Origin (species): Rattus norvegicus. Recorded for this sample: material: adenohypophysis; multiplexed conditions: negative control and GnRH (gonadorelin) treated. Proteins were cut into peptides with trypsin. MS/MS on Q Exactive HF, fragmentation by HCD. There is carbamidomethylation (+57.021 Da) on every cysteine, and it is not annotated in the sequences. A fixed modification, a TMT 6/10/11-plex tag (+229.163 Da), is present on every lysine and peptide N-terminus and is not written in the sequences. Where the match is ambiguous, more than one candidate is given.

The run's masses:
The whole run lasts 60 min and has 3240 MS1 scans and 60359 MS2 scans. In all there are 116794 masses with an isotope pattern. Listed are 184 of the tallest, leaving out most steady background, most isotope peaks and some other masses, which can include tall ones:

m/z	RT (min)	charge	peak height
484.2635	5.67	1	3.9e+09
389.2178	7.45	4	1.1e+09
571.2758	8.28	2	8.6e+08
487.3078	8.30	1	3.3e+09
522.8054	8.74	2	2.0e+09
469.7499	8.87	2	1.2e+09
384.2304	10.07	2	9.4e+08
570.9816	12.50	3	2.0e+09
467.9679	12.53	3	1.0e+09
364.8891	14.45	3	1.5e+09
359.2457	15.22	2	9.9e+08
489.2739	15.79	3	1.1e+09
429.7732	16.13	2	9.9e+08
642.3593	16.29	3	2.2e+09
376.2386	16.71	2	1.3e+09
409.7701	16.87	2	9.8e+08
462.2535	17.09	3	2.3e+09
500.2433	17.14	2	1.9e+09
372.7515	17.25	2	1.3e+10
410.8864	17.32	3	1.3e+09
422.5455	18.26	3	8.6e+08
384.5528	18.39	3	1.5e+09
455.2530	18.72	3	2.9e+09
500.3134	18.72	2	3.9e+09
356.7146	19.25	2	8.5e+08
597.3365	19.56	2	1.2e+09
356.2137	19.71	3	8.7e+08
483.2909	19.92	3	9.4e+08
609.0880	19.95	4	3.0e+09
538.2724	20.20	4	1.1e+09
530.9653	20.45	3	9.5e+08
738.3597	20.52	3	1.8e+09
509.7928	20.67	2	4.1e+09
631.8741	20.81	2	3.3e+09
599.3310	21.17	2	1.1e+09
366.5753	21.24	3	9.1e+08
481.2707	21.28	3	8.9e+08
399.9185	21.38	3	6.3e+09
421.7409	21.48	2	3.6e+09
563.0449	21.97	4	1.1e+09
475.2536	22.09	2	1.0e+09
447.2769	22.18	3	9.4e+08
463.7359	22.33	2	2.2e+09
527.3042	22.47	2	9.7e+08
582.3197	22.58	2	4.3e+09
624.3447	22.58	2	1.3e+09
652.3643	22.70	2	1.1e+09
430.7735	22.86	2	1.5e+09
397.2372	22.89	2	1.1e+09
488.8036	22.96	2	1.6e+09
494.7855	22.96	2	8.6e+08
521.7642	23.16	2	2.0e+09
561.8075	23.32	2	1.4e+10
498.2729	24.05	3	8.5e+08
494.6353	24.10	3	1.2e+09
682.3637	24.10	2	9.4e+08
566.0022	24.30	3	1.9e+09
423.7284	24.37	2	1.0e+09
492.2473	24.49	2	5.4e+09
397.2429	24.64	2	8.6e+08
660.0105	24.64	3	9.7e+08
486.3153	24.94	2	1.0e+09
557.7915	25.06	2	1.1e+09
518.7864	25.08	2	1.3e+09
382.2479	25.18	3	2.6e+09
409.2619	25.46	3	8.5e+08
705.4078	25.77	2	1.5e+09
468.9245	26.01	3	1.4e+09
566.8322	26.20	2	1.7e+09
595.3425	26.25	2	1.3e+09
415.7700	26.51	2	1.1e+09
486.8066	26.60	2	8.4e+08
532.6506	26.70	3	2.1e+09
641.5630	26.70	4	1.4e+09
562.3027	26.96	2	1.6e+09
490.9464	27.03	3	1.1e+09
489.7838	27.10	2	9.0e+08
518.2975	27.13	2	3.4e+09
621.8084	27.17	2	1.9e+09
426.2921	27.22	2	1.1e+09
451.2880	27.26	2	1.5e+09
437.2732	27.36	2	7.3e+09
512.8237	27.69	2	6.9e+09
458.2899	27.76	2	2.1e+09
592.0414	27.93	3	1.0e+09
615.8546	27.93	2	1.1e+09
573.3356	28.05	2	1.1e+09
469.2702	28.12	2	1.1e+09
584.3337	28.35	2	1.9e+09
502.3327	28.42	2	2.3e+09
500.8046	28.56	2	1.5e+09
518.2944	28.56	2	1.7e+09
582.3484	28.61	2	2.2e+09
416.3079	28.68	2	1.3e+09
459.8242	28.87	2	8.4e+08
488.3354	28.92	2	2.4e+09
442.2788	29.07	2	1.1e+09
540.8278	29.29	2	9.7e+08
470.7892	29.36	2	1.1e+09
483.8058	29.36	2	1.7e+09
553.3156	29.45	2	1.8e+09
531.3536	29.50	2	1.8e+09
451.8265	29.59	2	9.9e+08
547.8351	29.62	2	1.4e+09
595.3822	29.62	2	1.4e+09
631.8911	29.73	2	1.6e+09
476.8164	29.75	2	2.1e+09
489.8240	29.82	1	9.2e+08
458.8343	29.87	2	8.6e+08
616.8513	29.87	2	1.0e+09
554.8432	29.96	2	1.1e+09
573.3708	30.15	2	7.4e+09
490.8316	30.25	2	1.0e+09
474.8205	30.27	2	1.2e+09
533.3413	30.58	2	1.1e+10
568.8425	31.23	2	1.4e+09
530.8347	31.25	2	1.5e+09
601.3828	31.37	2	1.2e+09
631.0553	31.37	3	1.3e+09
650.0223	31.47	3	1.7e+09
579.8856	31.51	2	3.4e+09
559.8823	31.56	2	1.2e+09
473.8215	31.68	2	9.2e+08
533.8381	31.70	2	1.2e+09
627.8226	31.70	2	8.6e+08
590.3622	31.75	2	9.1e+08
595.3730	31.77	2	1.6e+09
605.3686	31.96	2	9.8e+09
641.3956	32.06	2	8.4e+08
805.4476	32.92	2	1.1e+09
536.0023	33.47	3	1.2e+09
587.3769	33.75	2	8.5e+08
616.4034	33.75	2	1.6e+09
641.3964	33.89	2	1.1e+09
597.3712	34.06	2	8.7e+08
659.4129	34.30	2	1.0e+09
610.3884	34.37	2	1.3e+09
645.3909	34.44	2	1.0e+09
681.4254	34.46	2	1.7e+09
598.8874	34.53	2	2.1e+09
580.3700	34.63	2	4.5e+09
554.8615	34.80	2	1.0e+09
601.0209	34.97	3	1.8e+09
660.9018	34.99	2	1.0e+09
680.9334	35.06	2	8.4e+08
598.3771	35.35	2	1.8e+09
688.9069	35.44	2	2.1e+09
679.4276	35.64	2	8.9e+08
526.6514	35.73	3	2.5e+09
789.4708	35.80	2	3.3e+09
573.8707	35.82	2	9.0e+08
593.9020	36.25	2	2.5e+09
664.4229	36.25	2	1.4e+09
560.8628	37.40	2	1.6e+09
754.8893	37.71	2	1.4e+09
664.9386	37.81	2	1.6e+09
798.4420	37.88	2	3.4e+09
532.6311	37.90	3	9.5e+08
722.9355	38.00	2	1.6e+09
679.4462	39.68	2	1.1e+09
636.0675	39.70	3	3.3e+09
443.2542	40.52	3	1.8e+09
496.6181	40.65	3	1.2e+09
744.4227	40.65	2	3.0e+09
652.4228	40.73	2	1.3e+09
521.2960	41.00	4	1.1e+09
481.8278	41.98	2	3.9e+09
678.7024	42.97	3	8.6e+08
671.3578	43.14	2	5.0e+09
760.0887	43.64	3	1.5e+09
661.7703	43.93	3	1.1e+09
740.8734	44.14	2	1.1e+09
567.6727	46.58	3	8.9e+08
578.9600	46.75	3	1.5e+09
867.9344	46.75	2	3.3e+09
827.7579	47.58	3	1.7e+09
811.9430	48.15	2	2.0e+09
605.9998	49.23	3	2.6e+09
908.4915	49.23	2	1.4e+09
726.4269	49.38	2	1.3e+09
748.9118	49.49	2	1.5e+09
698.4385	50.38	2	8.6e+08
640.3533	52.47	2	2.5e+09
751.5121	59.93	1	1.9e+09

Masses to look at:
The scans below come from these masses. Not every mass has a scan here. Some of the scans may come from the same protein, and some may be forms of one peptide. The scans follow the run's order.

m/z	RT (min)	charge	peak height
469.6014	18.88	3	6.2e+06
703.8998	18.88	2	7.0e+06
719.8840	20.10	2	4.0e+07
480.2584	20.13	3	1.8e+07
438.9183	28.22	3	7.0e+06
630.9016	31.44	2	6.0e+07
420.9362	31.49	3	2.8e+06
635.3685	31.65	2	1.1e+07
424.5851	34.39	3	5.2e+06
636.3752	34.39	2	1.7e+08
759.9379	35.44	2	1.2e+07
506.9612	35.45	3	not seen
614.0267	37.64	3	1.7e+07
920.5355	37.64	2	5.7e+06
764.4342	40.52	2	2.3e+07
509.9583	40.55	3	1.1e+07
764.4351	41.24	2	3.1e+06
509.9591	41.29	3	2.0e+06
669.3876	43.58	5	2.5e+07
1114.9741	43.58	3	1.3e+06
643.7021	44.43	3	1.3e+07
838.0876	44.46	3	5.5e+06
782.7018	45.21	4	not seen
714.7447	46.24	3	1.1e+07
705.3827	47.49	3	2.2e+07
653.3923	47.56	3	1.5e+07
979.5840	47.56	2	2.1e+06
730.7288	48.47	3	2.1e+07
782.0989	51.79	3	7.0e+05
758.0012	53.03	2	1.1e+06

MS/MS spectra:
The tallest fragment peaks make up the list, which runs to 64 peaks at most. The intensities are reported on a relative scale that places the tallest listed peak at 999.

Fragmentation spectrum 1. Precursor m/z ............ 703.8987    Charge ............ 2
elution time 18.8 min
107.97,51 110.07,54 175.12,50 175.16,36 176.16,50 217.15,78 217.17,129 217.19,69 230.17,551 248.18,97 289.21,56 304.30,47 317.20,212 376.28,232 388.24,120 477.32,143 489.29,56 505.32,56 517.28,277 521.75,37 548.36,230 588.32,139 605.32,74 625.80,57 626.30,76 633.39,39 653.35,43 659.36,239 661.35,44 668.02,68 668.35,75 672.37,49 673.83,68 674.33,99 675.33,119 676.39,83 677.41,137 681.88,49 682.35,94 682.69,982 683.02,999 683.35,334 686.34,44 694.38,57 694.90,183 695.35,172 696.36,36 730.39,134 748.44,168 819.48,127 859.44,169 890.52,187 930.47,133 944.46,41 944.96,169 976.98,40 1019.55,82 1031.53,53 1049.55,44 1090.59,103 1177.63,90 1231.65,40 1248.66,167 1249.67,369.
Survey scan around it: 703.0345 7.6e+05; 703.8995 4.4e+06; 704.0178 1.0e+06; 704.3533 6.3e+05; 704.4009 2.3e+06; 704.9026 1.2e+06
Peak assignments: 376.28: y1, 477.32: y2, 548.36: y3, 677.41: y4, 748.44: y5, 819.48: y6, 890.52: y7, 1019.55: y8, 1090.59: y9, 317.20: b1, 388.24: b2, 517.28: b3, 588.32: b4, 659.36: b5, 730.39: b6, 859.44: b7, 930.47: b8, 1031.53: b9, 289.21: a1, 489.29: a3, 694.90: precursor-H2O++, 230.17: tag ion
Peptide matches:
1. SAEAAAEATK | 99%

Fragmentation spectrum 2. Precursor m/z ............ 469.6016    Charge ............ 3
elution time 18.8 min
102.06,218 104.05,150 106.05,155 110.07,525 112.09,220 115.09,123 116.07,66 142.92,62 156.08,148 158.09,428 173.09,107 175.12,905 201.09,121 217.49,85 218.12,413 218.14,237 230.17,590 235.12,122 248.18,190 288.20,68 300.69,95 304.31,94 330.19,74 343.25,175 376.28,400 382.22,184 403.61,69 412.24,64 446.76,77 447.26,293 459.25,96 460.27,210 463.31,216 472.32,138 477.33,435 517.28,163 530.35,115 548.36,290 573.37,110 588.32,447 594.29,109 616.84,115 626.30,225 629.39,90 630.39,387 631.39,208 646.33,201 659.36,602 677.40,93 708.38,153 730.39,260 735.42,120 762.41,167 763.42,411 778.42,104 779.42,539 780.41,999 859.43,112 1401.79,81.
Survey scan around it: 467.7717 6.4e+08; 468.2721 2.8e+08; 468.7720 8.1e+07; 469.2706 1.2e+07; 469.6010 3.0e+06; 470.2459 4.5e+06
Same neutral mass as scan 1, at another charge and at about the same time. Shared peaks include scan 1's b4, b5, b6, b7, y1, y2, y3 and y4.
Peak assignments: 376.28: y1, 477.33: y2, 548.36: y3, 677.40: y4, 517.28: b3, 588.32: b4, 659.36: b5, 730.39: b6, 859.43: b7, 530.35: y3-H2O, 102.06: imm E, 230.17: tag ion
Peptide matches:
1. SAEAAAEATK | 99%

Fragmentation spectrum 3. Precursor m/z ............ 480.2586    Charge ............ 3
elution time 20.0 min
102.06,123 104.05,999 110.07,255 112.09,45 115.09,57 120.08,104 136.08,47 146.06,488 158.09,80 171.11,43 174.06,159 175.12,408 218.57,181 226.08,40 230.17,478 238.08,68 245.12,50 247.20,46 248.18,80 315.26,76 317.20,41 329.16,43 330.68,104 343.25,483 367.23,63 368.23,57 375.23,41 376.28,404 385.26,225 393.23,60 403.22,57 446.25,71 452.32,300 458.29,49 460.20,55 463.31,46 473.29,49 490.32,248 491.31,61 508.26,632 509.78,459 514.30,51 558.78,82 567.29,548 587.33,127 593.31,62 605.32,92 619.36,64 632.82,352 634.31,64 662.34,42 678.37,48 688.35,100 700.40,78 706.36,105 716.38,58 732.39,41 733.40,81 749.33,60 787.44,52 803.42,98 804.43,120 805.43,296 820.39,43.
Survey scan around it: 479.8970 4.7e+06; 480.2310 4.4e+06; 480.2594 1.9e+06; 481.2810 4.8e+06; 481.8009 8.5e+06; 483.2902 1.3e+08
Peak assignments: 376.28: y1, 490.32: y2, 619.36: y3, 733.40: y4, 393.23: b1, 508.26: b2, 605.32: b3, 706.36: b4, 473.29: y2-NH3, 716.38: y4-NH3, 688.35: b4-H2O, 678.37: a4, 102.06: imm E, 136.08: imm Y, 230.17: tag ion
Peptide matches:
1. YDPTNENK | 99%

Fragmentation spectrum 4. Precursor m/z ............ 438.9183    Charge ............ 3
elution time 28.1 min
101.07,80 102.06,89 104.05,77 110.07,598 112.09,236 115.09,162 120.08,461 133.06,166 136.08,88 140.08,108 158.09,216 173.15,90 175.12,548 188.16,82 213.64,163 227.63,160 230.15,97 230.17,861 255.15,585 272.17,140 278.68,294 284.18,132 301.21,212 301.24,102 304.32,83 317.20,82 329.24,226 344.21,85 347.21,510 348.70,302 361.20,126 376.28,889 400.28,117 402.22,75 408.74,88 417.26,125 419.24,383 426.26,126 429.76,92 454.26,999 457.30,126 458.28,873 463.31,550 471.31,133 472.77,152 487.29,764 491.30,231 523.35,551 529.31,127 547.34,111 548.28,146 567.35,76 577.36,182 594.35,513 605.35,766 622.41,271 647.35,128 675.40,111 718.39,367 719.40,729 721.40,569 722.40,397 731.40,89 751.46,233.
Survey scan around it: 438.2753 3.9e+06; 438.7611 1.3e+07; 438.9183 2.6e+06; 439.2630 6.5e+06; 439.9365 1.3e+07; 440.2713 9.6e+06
Peak assignments: 376.28: y1, 463.31: y2, 594.35: y3, 731.40: y4, 301.21: b1, 487.29: b2, 721.40: b4, 361.20: b4++, 104.05: imm M, 110.07: imm H, 230.17: tag ion
Peptide matches:
1. AWPHMSK | 99%

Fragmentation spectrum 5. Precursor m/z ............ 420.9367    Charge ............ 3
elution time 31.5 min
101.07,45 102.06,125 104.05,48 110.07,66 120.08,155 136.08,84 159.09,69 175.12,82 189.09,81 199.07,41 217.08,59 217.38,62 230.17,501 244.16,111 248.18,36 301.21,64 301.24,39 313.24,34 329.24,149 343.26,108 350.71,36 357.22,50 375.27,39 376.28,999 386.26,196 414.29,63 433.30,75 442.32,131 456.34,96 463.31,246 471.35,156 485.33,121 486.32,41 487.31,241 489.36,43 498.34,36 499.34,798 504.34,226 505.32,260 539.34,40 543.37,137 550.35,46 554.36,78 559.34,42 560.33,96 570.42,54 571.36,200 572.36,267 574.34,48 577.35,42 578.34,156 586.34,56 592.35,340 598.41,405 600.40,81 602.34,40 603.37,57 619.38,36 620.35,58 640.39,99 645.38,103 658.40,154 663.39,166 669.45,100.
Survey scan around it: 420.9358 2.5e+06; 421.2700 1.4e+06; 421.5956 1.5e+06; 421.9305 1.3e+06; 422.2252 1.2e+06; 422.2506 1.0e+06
Peak assignments: 376.28: y1, 505.32: y2, 592.35: y3, 663.39: y4, 329.24: b1, 386.26: b2, 499.34: b3, 598.41: b4, 669.45: b5, 487.31: y2-H2O, 244.16: y2-H2O++, 574.34: y3-H2O, 645.38: y4-H2O, 301.24: a1, 471.35: a3, 189.09: internal SE-CO, 199.07: internal SE-H2O, 217.08: internal SE, 102.06: imm E, 230.17: tag ion
Peptide matches:
1. VGLVASEK | 99%

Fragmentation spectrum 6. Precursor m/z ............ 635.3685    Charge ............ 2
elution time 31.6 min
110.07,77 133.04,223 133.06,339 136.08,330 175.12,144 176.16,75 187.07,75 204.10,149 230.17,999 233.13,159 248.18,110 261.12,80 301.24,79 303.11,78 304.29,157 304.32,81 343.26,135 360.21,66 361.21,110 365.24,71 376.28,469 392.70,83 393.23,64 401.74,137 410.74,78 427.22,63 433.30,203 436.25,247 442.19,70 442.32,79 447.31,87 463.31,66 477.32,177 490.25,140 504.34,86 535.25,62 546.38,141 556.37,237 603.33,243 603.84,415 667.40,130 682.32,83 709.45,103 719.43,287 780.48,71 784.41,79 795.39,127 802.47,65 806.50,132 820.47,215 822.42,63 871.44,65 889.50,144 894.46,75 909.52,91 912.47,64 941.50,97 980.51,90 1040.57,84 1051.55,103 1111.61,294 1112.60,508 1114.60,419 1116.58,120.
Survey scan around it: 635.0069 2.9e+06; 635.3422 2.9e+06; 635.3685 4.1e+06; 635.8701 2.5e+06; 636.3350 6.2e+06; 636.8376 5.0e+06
Peak assignments: 376.28: y1, 433.30: y2, 504.34: y3, 667.40: y4, 780.48: y5, 909.52: y6, 361.21: b1, 490.25: b2, 894.46: b6, 136.08: imm Y, 230.17: tag ion
Peptide matches:
1. MEIYAGK | 99%

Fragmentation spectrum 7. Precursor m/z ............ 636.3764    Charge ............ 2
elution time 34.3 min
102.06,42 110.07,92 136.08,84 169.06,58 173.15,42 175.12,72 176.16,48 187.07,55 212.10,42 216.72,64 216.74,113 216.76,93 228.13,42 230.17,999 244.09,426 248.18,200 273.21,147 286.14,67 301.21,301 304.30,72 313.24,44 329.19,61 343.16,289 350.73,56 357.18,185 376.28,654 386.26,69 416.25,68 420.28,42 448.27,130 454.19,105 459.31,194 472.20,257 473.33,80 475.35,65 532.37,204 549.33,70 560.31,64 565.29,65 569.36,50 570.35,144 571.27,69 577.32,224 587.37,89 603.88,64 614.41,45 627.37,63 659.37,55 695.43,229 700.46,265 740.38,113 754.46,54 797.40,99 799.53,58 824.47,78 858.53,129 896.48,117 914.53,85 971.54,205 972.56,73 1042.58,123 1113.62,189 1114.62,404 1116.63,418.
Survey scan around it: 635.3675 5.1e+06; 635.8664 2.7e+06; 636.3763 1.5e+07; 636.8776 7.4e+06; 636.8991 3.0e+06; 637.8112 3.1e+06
Peak assignments: 376.28: y1, 475.35: y2, 532.37: y3, 695.43: y4, 824.47: y5, 971.54: y6, 301.21: b1, 448.27: b2, 577.32: b3, 740.38: b4, 797.40: b5, 896.48: b6, 273.21: a1, 420.28: a2, 549.33: a3, 627.37: precursor-H2O++, 102.06: imm E, 136.08: imm Y, 230.17: tag ion
Peptide matches:
1. AFEYGVK | 99%

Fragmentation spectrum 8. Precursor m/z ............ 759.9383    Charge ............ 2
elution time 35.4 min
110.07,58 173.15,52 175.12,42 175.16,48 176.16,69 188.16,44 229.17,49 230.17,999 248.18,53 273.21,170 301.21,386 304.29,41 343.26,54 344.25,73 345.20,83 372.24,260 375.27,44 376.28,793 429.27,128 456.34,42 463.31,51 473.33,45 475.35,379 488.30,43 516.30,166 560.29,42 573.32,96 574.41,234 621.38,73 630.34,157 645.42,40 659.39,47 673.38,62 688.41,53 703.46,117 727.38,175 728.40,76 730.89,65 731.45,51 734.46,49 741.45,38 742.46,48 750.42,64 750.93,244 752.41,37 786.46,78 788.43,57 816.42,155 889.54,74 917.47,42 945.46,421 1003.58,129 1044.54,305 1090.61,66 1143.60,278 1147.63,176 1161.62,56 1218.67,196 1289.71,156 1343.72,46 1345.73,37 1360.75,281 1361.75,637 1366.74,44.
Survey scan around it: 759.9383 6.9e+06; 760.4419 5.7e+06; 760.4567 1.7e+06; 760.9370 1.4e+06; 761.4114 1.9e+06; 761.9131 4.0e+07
Peak assignments: 376.28: y1, 475.35: y2, 574.41: y3, 703.46: y4, 889.54: y5, 1003.58: y7, 1090.61: y8, 1147.63: y9, 1218.67: y10, 301.21: b1, 372.24: b2, 429.27: b3, 516.30: b4, 573.32: b5, 630.34: b6, 816.42: b7, 945.46: b8, 1044.54: b9, 1143.60: b10, 273.21: a1, 344.25: a2, 488.30: a4, 788.43: a7, 917.47: a8, 750.93: precursor-H2O++, 230.17: tag ion
Peptide matches:
1. AAGSGGWEVVK | 99%

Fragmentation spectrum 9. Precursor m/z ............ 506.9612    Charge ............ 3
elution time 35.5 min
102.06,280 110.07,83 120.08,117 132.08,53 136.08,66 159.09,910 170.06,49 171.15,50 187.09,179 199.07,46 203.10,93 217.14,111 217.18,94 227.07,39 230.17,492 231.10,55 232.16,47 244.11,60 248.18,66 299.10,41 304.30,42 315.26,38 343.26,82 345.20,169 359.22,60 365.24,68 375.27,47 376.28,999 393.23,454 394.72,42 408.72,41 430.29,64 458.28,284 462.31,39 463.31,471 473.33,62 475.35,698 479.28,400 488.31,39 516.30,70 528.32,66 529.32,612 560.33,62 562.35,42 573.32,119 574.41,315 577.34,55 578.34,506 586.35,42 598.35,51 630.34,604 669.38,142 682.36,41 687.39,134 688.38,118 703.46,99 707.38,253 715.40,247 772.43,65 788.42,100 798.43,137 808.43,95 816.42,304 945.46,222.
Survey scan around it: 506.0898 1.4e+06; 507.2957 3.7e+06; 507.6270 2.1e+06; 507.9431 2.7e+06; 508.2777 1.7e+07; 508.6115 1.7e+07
Same neutral mass as scan 8, in a different charge state and at about the same time. Recurring here: that scan's b5, b6, b7, b8, y1, y2, y3 and y4.
Peak assignments: 376.28: y1, 475.35: y2, 574.41: y3, 703.46: y4, 516.30: b4, 573.32: b5, 630.34: b6, 816.42: b7, 945.46: b8, 788.42: a7, 102.06: imm E, 159.09: imm W, 230.17: tag ion
Peptide matches:
1. AAGSGGWEVVK | 99%

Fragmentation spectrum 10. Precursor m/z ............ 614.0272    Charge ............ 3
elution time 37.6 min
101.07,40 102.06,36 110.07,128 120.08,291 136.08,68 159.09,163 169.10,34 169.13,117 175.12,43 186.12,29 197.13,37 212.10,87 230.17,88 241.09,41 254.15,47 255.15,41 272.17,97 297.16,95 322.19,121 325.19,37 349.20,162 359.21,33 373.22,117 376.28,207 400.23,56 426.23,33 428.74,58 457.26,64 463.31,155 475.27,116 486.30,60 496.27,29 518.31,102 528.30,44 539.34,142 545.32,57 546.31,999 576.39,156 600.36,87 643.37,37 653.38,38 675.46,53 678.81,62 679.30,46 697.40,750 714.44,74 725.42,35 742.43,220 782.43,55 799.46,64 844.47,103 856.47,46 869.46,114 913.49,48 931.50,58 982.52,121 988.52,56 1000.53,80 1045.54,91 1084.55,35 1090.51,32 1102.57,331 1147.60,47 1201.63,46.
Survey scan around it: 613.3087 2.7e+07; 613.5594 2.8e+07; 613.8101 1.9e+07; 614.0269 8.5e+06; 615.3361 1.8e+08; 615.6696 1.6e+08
Peak assignments: 376.28: y1, 463.31: y2, 576.39: y3, 675.46: y4, 486.30: y7++, 359.21: b1, 782.43: b6, 869.46: b7, 1147.60: b10-H2O, 101.07: imm Q, 102.06: imm E, 230.17: tag ion
Peptide matches:
1. EGPTPASPAQVLSK | 90%

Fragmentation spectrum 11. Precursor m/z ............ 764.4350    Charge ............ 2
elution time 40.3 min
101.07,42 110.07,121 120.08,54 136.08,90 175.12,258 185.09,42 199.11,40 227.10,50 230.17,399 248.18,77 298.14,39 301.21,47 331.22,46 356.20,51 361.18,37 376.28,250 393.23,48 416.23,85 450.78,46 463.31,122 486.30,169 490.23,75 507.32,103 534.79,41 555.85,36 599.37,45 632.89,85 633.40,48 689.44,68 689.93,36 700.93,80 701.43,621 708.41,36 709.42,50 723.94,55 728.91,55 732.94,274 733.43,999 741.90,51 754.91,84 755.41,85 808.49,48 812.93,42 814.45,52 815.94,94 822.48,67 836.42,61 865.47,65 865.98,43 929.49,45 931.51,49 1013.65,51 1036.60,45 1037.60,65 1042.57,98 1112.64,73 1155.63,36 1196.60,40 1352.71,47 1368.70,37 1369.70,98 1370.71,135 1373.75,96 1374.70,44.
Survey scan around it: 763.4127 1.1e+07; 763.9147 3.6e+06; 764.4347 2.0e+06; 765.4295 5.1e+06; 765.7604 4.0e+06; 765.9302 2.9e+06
Peak assignments: 175.12: y1, 486.30: y4, 1112.64: y10, 301.21: b1, 416.23: b2, 814.45: b6, 1042.57: b8, 1155.63: b9, 356.20: y3-NH3, 1037.60: y9-H2O, 230.17: tag ion
Peptide matches:
1. AN[Deamidated]GEVIVEIPTR | 60%

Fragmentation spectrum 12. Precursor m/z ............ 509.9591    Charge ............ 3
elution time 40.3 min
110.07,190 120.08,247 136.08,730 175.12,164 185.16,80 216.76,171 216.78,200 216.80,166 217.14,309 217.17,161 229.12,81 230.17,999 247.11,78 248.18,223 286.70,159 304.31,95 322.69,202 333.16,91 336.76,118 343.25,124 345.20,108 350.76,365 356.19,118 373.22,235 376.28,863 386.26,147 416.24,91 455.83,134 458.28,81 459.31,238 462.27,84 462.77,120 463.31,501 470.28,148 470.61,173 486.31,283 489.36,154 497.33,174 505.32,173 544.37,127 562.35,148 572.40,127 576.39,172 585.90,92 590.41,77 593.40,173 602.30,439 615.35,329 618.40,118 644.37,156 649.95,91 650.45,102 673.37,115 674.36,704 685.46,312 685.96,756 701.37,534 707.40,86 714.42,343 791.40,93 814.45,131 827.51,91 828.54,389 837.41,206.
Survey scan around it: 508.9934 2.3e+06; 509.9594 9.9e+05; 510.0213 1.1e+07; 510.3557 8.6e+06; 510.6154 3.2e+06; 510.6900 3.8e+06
Peak assignments: 175.12: y1, 373.22: y3, 486.31: y4, 615.35: y5, 714.42: y6, 827.51: y7, 416.24: b2, 602.30: b4, 701.37: b5, 814.45: b6, 356.19: y3-NH3, 673.37: a5, 230.17: tag ion
Peptide matches:
1. AN[Deamidated]GEVIVEIPTR | 98%

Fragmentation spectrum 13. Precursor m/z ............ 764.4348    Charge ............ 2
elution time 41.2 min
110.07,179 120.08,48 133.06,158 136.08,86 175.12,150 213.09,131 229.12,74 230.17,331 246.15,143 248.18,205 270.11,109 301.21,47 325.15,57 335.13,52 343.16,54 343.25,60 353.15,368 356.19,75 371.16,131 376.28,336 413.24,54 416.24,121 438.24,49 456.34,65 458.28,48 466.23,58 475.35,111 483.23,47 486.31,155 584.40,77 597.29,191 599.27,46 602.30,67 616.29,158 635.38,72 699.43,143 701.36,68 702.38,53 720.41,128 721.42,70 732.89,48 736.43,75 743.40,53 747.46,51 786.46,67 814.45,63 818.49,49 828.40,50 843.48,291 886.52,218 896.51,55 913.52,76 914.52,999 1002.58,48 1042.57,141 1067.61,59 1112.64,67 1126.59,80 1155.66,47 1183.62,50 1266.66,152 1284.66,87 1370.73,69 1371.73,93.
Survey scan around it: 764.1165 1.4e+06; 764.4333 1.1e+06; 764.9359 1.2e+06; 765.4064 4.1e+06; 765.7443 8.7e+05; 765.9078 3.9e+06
The same neutral mass as scan 12, in a different charge state. The peaks in common include that scan's b2, b4, b5, b6, y1 and y4.
Peak assignments: 175.12: y1, 486.31: y4, 1112.64: y10, 301.21: b1, 416.24: b2, 602.30: b4, 701.36: b5, 814.45: b6, 913.52: b7, 1042.57: b8, 1155.66: b9, 356.19: y3-NH3, 786.46: a6, 230.17: tag ion
Peptide matches:
1. AN[Deamidated]GEVIVEIPTR | 90%

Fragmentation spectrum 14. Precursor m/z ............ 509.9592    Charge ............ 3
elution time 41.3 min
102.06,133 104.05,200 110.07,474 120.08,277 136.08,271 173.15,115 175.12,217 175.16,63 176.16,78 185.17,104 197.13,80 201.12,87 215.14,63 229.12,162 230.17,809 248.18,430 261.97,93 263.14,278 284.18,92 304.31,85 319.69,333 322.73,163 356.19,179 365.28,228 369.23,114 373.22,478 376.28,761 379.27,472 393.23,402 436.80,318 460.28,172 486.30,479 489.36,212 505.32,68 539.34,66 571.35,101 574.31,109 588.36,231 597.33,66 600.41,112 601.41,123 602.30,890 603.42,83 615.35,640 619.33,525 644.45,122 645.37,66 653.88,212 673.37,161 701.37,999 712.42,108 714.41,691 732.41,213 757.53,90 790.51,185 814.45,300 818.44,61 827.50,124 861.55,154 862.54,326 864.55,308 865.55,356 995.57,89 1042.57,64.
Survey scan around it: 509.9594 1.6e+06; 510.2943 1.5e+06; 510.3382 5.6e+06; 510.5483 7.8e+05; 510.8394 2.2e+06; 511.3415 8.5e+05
Same precursor as scan 12. Shared peaks include that scan's b5, b6, y1, y3, y4, y5, y6 and y7.
Peak assignments: 175.12: y1, 373.22: y3, 486.30: y4, 615.35: y5, 714.41: y6, 827.50: y7, 602.30: b4, 701.37: b5, 814.45: b6, 1042.57: b8, 356.19: y3-NH3, 597.33: y5-H2O, 673.37: a5, 102.06: imm E, 230.17: tag ion
Peptide matches:
1. AN[Deamidated]GEVIVEIPTR | 95%

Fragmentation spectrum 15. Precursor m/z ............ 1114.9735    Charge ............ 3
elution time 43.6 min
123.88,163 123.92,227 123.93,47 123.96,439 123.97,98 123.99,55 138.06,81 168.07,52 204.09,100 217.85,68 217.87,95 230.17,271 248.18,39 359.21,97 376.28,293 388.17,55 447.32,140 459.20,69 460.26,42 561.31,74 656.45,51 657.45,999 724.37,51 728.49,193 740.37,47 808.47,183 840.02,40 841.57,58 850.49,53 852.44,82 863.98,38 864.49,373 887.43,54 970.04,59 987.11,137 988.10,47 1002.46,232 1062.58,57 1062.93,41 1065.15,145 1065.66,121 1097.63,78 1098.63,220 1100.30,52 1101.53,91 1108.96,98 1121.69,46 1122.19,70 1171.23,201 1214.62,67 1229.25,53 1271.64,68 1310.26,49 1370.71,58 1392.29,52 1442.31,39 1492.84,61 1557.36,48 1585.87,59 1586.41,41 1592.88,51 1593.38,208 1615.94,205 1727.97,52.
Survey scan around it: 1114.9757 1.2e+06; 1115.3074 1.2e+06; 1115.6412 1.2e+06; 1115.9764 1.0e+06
Peak assignments: 376.28: y1, 1615.94: y10, 808.47: y10++, 987.11: y11++, 1065.15: y13++, 1121.69: y14++, 1171.23: y15++, 1310.26: y17++, 1442.31: y19++, 1492.84: y20++, 359.21: b1, 460.26: b2, 561.31: b3, 724.37: b4, 887.43: b5, 1002.46: b6, 1101.53: b7, 1214.62: b8, 1271.64: b9, 1370.71: b10, 1727.97: b11, 864.49: b11++, 970.04: b13++, 1108.96: precursor-H2O+++, 230.17: tag ion, 1122.19: y14++ isotope
Peptide matches:
1. ETTYYDVLGVKPNATQEELKK | 99%

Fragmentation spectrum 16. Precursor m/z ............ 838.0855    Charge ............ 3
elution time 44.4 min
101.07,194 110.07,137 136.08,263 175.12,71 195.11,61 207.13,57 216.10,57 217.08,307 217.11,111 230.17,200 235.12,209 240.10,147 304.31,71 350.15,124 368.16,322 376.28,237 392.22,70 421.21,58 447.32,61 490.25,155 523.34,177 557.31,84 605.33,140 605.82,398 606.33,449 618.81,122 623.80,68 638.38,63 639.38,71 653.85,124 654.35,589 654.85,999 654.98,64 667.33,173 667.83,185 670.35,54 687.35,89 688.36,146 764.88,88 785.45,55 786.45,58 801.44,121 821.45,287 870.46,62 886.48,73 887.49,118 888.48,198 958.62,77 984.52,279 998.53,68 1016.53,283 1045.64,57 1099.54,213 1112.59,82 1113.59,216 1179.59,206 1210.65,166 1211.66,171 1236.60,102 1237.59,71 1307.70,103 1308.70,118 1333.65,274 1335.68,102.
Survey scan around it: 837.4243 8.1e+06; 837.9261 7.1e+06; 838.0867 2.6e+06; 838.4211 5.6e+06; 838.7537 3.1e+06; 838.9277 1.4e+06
Peak assignments: 175.12: y1, 821.45: y7, 984.52: y8, 1099.54: y9, 1236.60: y10, 618.81: y10++, 1333.65: y11, 667.33: y11++, 490.25: b2, 688.36: b4, 801.44: b5, 888.48: b6, 1016.53: b7, 1179.59: b8, 764.88: b11++, 670.35: b4-H2O, 870.46: b6-H2O, 998.53: b7-H2O, 350.15: internal PHD, 101.07: imm Q, 110.07: imm H, 136.08: imm Y, 230.17: tag ion
Peptide matches:
1. MEPTLSQYPHDYPYSLVSR | 99%

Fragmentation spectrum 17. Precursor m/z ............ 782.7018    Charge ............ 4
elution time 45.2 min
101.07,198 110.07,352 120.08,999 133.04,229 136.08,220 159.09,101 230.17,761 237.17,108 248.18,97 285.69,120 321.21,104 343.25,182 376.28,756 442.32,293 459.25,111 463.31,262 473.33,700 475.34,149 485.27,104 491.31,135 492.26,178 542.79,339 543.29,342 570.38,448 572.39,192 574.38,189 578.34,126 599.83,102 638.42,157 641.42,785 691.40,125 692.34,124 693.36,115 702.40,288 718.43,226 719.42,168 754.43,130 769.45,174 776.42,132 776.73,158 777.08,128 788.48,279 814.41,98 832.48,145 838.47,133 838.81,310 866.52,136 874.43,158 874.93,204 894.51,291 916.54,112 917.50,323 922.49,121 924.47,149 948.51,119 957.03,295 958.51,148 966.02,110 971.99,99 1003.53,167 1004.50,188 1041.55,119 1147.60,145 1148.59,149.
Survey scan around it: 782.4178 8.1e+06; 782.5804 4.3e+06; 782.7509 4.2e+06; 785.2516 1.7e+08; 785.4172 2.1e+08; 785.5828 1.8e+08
Peak assignments: 376.28: y1, 473.33: y2, 237.17: y2++, 572.39: y3, 917.50: b6, 702.40: b8++, 966.02: b13++, 957.03: b13-H2O++, 101.07: imm Q, 230.17: tag ion
Peptide matches:
1. M[Oxidation]VNVVEEKPTQNSLNGNLLVPK selected as M+1 | 65%
2. M[Oxidation]VNVVEEKPTQNSLN[Deamidated]GNLLVPK | 15%

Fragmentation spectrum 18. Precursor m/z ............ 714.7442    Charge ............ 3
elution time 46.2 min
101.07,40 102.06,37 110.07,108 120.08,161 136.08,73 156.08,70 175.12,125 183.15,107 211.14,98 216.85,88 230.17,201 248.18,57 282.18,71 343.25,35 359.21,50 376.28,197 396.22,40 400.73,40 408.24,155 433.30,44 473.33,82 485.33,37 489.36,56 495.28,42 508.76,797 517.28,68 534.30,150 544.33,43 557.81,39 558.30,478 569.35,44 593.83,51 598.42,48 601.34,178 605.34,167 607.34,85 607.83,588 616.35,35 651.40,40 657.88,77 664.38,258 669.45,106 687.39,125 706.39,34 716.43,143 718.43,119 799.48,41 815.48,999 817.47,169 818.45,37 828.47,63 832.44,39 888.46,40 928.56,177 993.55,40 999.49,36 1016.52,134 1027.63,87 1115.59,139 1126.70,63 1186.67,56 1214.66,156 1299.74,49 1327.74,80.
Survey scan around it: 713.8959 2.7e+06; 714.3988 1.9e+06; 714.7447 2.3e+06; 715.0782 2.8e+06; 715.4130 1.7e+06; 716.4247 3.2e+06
Peak assignments: 175.12: y1, 534.30: y4, 605.34: y5, 718.43: y6, 815.48: y7, 408.24: y7++, 928.56: y8, 1027.63: y9, 1126.70: y10, 400.73: b5++, 1016.52: b7, 508.76: b7++, 1115.59: b8, 558.30: b8++, 1214.66: b9, 607.83: b9++, 1327.74: b10, 664.38: b10++, 517.28: y4-NH3, 999.49: b7-NH3, 1186.67: a9, 1299.74: a10, 183.15: internal LP-CO, 211.14: internal LP, 282.18: internal PLA, 102.06: imm E, 136.08: imm Y, 230.17: tag ion
Peptide matches:
1. VRGEETDVVLPLAPYVR | 99%

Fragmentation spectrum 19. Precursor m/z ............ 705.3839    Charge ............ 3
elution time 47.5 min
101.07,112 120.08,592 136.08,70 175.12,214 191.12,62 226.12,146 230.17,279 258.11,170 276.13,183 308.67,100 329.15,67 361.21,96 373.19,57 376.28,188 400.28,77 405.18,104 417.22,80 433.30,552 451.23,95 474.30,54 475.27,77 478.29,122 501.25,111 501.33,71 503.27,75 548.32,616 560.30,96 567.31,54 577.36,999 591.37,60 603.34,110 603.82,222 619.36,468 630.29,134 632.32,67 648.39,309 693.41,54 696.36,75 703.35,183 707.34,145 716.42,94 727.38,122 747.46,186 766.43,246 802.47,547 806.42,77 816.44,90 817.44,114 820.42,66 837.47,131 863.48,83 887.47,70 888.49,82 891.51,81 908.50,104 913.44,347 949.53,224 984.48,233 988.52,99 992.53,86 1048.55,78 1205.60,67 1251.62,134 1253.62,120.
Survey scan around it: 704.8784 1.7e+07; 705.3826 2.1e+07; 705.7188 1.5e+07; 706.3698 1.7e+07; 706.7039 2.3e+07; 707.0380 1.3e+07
Peak assignments: 376.28: y1, 433.30: y2, 548.32: y3, 619.36: y4, 766.43: y5, 837.47: y6, 908.50: y7, 478.29: b2, 577.36: b3, 802.47: b5, 949.53: b6, 226.12: internal PQ, 258.11: internal QE, 276.13: internal QF, 329.15: internal QEA, 373.19: internal PQF, 405.18: internal FQE, 501.25: internal PQFQ, 630.29: internal PQFQE, 101.07: imm Q, 120.08: imm F, 230.17: tag ion
Peptide matches:
1. TFVPQFQEAAFAN[Deamidated]GK | 99%

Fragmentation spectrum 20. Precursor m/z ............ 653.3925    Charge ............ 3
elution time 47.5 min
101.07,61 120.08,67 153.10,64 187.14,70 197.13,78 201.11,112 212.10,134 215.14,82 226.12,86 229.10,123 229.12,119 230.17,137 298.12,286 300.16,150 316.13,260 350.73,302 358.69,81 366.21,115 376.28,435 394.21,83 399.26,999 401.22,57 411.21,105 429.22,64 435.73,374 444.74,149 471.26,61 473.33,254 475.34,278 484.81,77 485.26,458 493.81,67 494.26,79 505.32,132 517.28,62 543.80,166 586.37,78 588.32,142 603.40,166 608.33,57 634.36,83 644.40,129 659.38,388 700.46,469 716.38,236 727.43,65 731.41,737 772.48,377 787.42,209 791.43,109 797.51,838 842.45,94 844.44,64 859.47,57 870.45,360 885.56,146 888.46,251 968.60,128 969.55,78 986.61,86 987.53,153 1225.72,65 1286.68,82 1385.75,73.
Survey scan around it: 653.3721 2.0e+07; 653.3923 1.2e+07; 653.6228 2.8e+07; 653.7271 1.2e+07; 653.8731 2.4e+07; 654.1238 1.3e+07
Peak assignments: 376.28: y1, 505.32: y2, 634.36: y3, 731.41: y4, 366.21: y4++, 859.47: y5, 772.48: b6, 885.56: b7, 986.61: b8, 842.45: y5-NH3, 968.60: b8-H2O, 101.07: imm Q, 230.17: tag ion
Peptide matches:
1. TGTGLLLTLQPEEK | 99%
Likely also present: GTEAAGATVVEAVPMSLPPQVK (4+, m/z 653.37): 475.34: y2, 517.28: b3, 588.32: b4, 603.40: y3, 700.46: y4, 716.38: b6, 787.42: b7, 797.51: y5, 888.46: b8, 987.53: b9, 1225.72: y9, 1286.68: b12, 1385.75: b13

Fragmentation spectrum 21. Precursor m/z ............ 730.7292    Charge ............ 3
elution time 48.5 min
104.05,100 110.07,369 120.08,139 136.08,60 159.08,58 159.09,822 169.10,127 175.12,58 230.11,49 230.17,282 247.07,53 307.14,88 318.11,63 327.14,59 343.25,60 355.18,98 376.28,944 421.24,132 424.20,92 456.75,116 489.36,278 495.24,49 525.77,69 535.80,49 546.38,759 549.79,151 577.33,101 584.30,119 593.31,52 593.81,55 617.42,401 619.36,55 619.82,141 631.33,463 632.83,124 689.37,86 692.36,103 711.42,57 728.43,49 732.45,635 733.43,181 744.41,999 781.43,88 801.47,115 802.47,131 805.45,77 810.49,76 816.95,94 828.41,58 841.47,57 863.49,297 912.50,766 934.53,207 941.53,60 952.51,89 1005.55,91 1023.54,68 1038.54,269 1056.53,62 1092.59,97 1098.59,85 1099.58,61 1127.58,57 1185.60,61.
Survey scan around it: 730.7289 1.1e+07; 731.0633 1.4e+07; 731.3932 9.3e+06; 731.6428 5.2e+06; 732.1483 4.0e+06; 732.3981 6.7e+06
Peak assignments: 376.28: y1, 489.36: y2, 546.38: y3, 617.42: y4, 732.45: y5, 863.49: y6, 934.53: y7, 1005.55: y8, 1092.59: y9, 631.33: b4, 744.41: b5, 841.47: b6, 912.50: b7, 1098.59: b8, 159.08: internal SA, 169.10: internal PA, 230.11: internal SAA, 247.07: internal MD, 318.11: internal AMD, 355.18: internal PAW, 104.05: imm M, 159.09: imm W, 230.17: tag ion
Peptide matches:
1. ANTDLPAWSAAMDAGLK | 99%

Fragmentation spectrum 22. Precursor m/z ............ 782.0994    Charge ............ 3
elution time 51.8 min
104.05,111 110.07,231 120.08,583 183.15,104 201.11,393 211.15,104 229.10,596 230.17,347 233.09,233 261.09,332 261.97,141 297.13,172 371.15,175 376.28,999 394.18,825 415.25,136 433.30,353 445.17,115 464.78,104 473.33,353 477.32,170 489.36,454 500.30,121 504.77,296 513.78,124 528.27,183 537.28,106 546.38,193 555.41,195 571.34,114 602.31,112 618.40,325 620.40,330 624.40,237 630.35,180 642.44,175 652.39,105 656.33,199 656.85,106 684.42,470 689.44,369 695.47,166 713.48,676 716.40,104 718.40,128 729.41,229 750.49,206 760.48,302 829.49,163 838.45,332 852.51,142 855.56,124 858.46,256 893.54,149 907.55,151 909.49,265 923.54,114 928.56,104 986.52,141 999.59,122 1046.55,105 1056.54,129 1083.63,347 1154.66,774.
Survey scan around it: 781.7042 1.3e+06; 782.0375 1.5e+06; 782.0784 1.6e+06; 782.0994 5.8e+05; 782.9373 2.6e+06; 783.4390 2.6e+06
Peak assignments: 376.28: y1, 652.39: y3, 838.45: y5, 909.49: y6, 1046.55: y7, 415.25: b2, 716.40: b5, 829.49: b6, 928.56: b7, 999.59: b8, 718.40: b12++, 104.05: imm M, 110.07: imm H, 120.08: imm F, 230.17: tag ion
Peptide matches:
1. ANVMALVAVAEHAGEFEK | 99%

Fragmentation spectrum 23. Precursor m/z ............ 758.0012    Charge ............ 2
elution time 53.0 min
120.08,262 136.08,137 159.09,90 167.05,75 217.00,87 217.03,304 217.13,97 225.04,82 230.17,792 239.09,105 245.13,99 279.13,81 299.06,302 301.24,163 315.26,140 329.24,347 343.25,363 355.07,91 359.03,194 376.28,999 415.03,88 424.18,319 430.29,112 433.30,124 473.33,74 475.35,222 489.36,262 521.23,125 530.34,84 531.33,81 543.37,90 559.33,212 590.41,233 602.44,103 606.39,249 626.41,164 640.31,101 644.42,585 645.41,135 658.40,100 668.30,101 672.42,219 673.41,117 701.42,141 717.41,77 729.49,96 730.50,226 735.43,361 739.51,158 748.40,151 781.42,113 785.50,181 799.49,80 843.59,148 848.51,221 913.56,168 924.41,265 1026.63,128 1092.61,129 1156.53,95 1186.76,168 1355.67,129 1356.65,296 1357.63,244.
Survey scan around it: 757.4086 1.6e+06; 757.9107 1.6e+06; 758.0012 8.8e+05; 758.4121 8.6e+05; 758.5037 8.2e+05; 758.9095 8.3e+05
Peak assignments: 376.28: y1, 489.36: y2, 602.44: y3, 730.50: y4, 843.59: y5, 543.37: y7++, 1186.76: y8, 329.24: b1, 430.29: b2, 559.33: b3, 672.42: b4, 785.50: b5, 913.56: b6, 1026.63: b7, 301.24: a1, 531.33: a3, 644.42: a4, 230.17: tag ion
Peptide matches:
1. VTELIQILK | 99%

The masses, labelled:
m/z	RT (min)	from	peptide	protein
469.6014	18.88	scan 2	SAEAAAEATK	Tkfc
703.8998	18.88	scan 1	SAEAAAEATK	Tkfc
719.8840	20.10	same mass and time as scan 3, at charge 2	YDPTNENK	Pcsk1
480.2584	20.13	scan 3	YDPTNENK	Pcsk1
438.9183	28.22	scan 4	AWPHMSK	Tkfc
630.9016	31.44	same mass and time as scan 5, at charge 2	VGLVASEK	Gba1
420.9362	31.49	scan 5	VGLVASEK	Gba1
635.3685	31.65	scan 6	MEIYAGK	Babam2
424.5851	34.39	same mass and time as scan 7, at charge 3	AFEYGVK	Pcsk1
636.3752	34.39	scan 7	AFEYGVK	Pcsk1
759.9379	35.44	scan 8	AAGSGGWEVVK	Tmem214
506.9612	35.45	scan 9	AAGSGGWEVVK	Tmem214
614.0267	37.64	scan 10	EGPTPASPAQVLSK	Tkfc
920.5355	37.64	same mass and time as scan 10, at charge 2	EGPTPASPAQVLSK	Tkfc
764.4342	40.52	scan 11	AN[Deamidated]GEVIVEIPTR (uncertain)	Pcsk1, if the peptide is right
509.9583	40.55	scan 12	AN[Deamidated]GEVIVEIPTR	Pcsk1
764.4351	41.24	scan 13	AN[Deamidated]GEVIVEIPTR	Pcsk1
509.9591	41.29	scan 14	AN[Deamidated]GEVIVEIPTR	Pcsk1
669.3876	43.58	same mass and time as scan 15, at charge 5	ETTYYDVLGVKPNATQEELKK	Dnaja1
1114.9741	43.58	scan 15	ETTYYDVLGVKPNATQEELKK	Dnaja1
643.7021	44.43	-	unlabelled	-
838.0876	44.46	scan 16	MEPTLSQYPHDYPYSLVSR	Tmem214
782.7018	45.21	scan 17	M[Oxidation]VNVVEEKPTQNSLNGNLLVPK selected as M+1 (uncertain)	Pcsk1
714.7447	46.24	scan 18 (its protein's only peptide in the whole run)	VRGEETDVVLPLAPYVR	Chl1 (rests on one peptide)
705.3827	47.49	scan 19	TFVPQFQEAAFAN[Deamidated]GK	Babam2
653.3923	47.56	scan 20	TGTGLLLTLQPEEK	Gba1
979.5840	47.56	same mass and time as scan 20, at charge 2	TGTGLLLTLQPEEK	Gba1
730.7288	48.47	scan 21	ANTDLPAWSAAMDAGLK	Tkfc
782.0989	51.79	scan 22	ANVMALVAVAEHAGEFEK	Tatdn3
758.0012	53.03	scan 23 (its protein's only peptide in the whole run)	VTELIQILK	Ddx28 (rests on one peptide)

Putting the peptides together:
- Scans 1, 2, 4, 10 and 21: 4 peptides of Triokinase/FMN cyclase (Tkfc, Q4KLZ6). These scans cover residues 335-341, 421-434, 464-480 and 526-535 of its 578 residues.
- Scans 3, 7, 12, 13, 14 and 17: 4 peptides of Neuroendocrine convertase 1 (Pcsk1, P28840). These scans cover residues 200-207, 287-293, 481-492 and 623-644 of its 752 residues. Scan 11 may belong here too.
- Scans 5 and 20: 2 peptides of Glucosylceramidase (Gba1, B2RYC9). These scans cover residues 80-93 and 452-459 of its 515 residues.
- Scans 6 and 19: 2 peptides of BRISC and BRCA1-A complex member 2 (Babam2, Q6P7Q1). These scans cover residues 155-161 and 368-382 of its 383 residues.
- Scans 8, 9 and 16: 2 peptides of Transmembrane protein 214 (Tmem214, A1L1L2). These scans cover residues 5-15 and 156-174 of its 685 residues.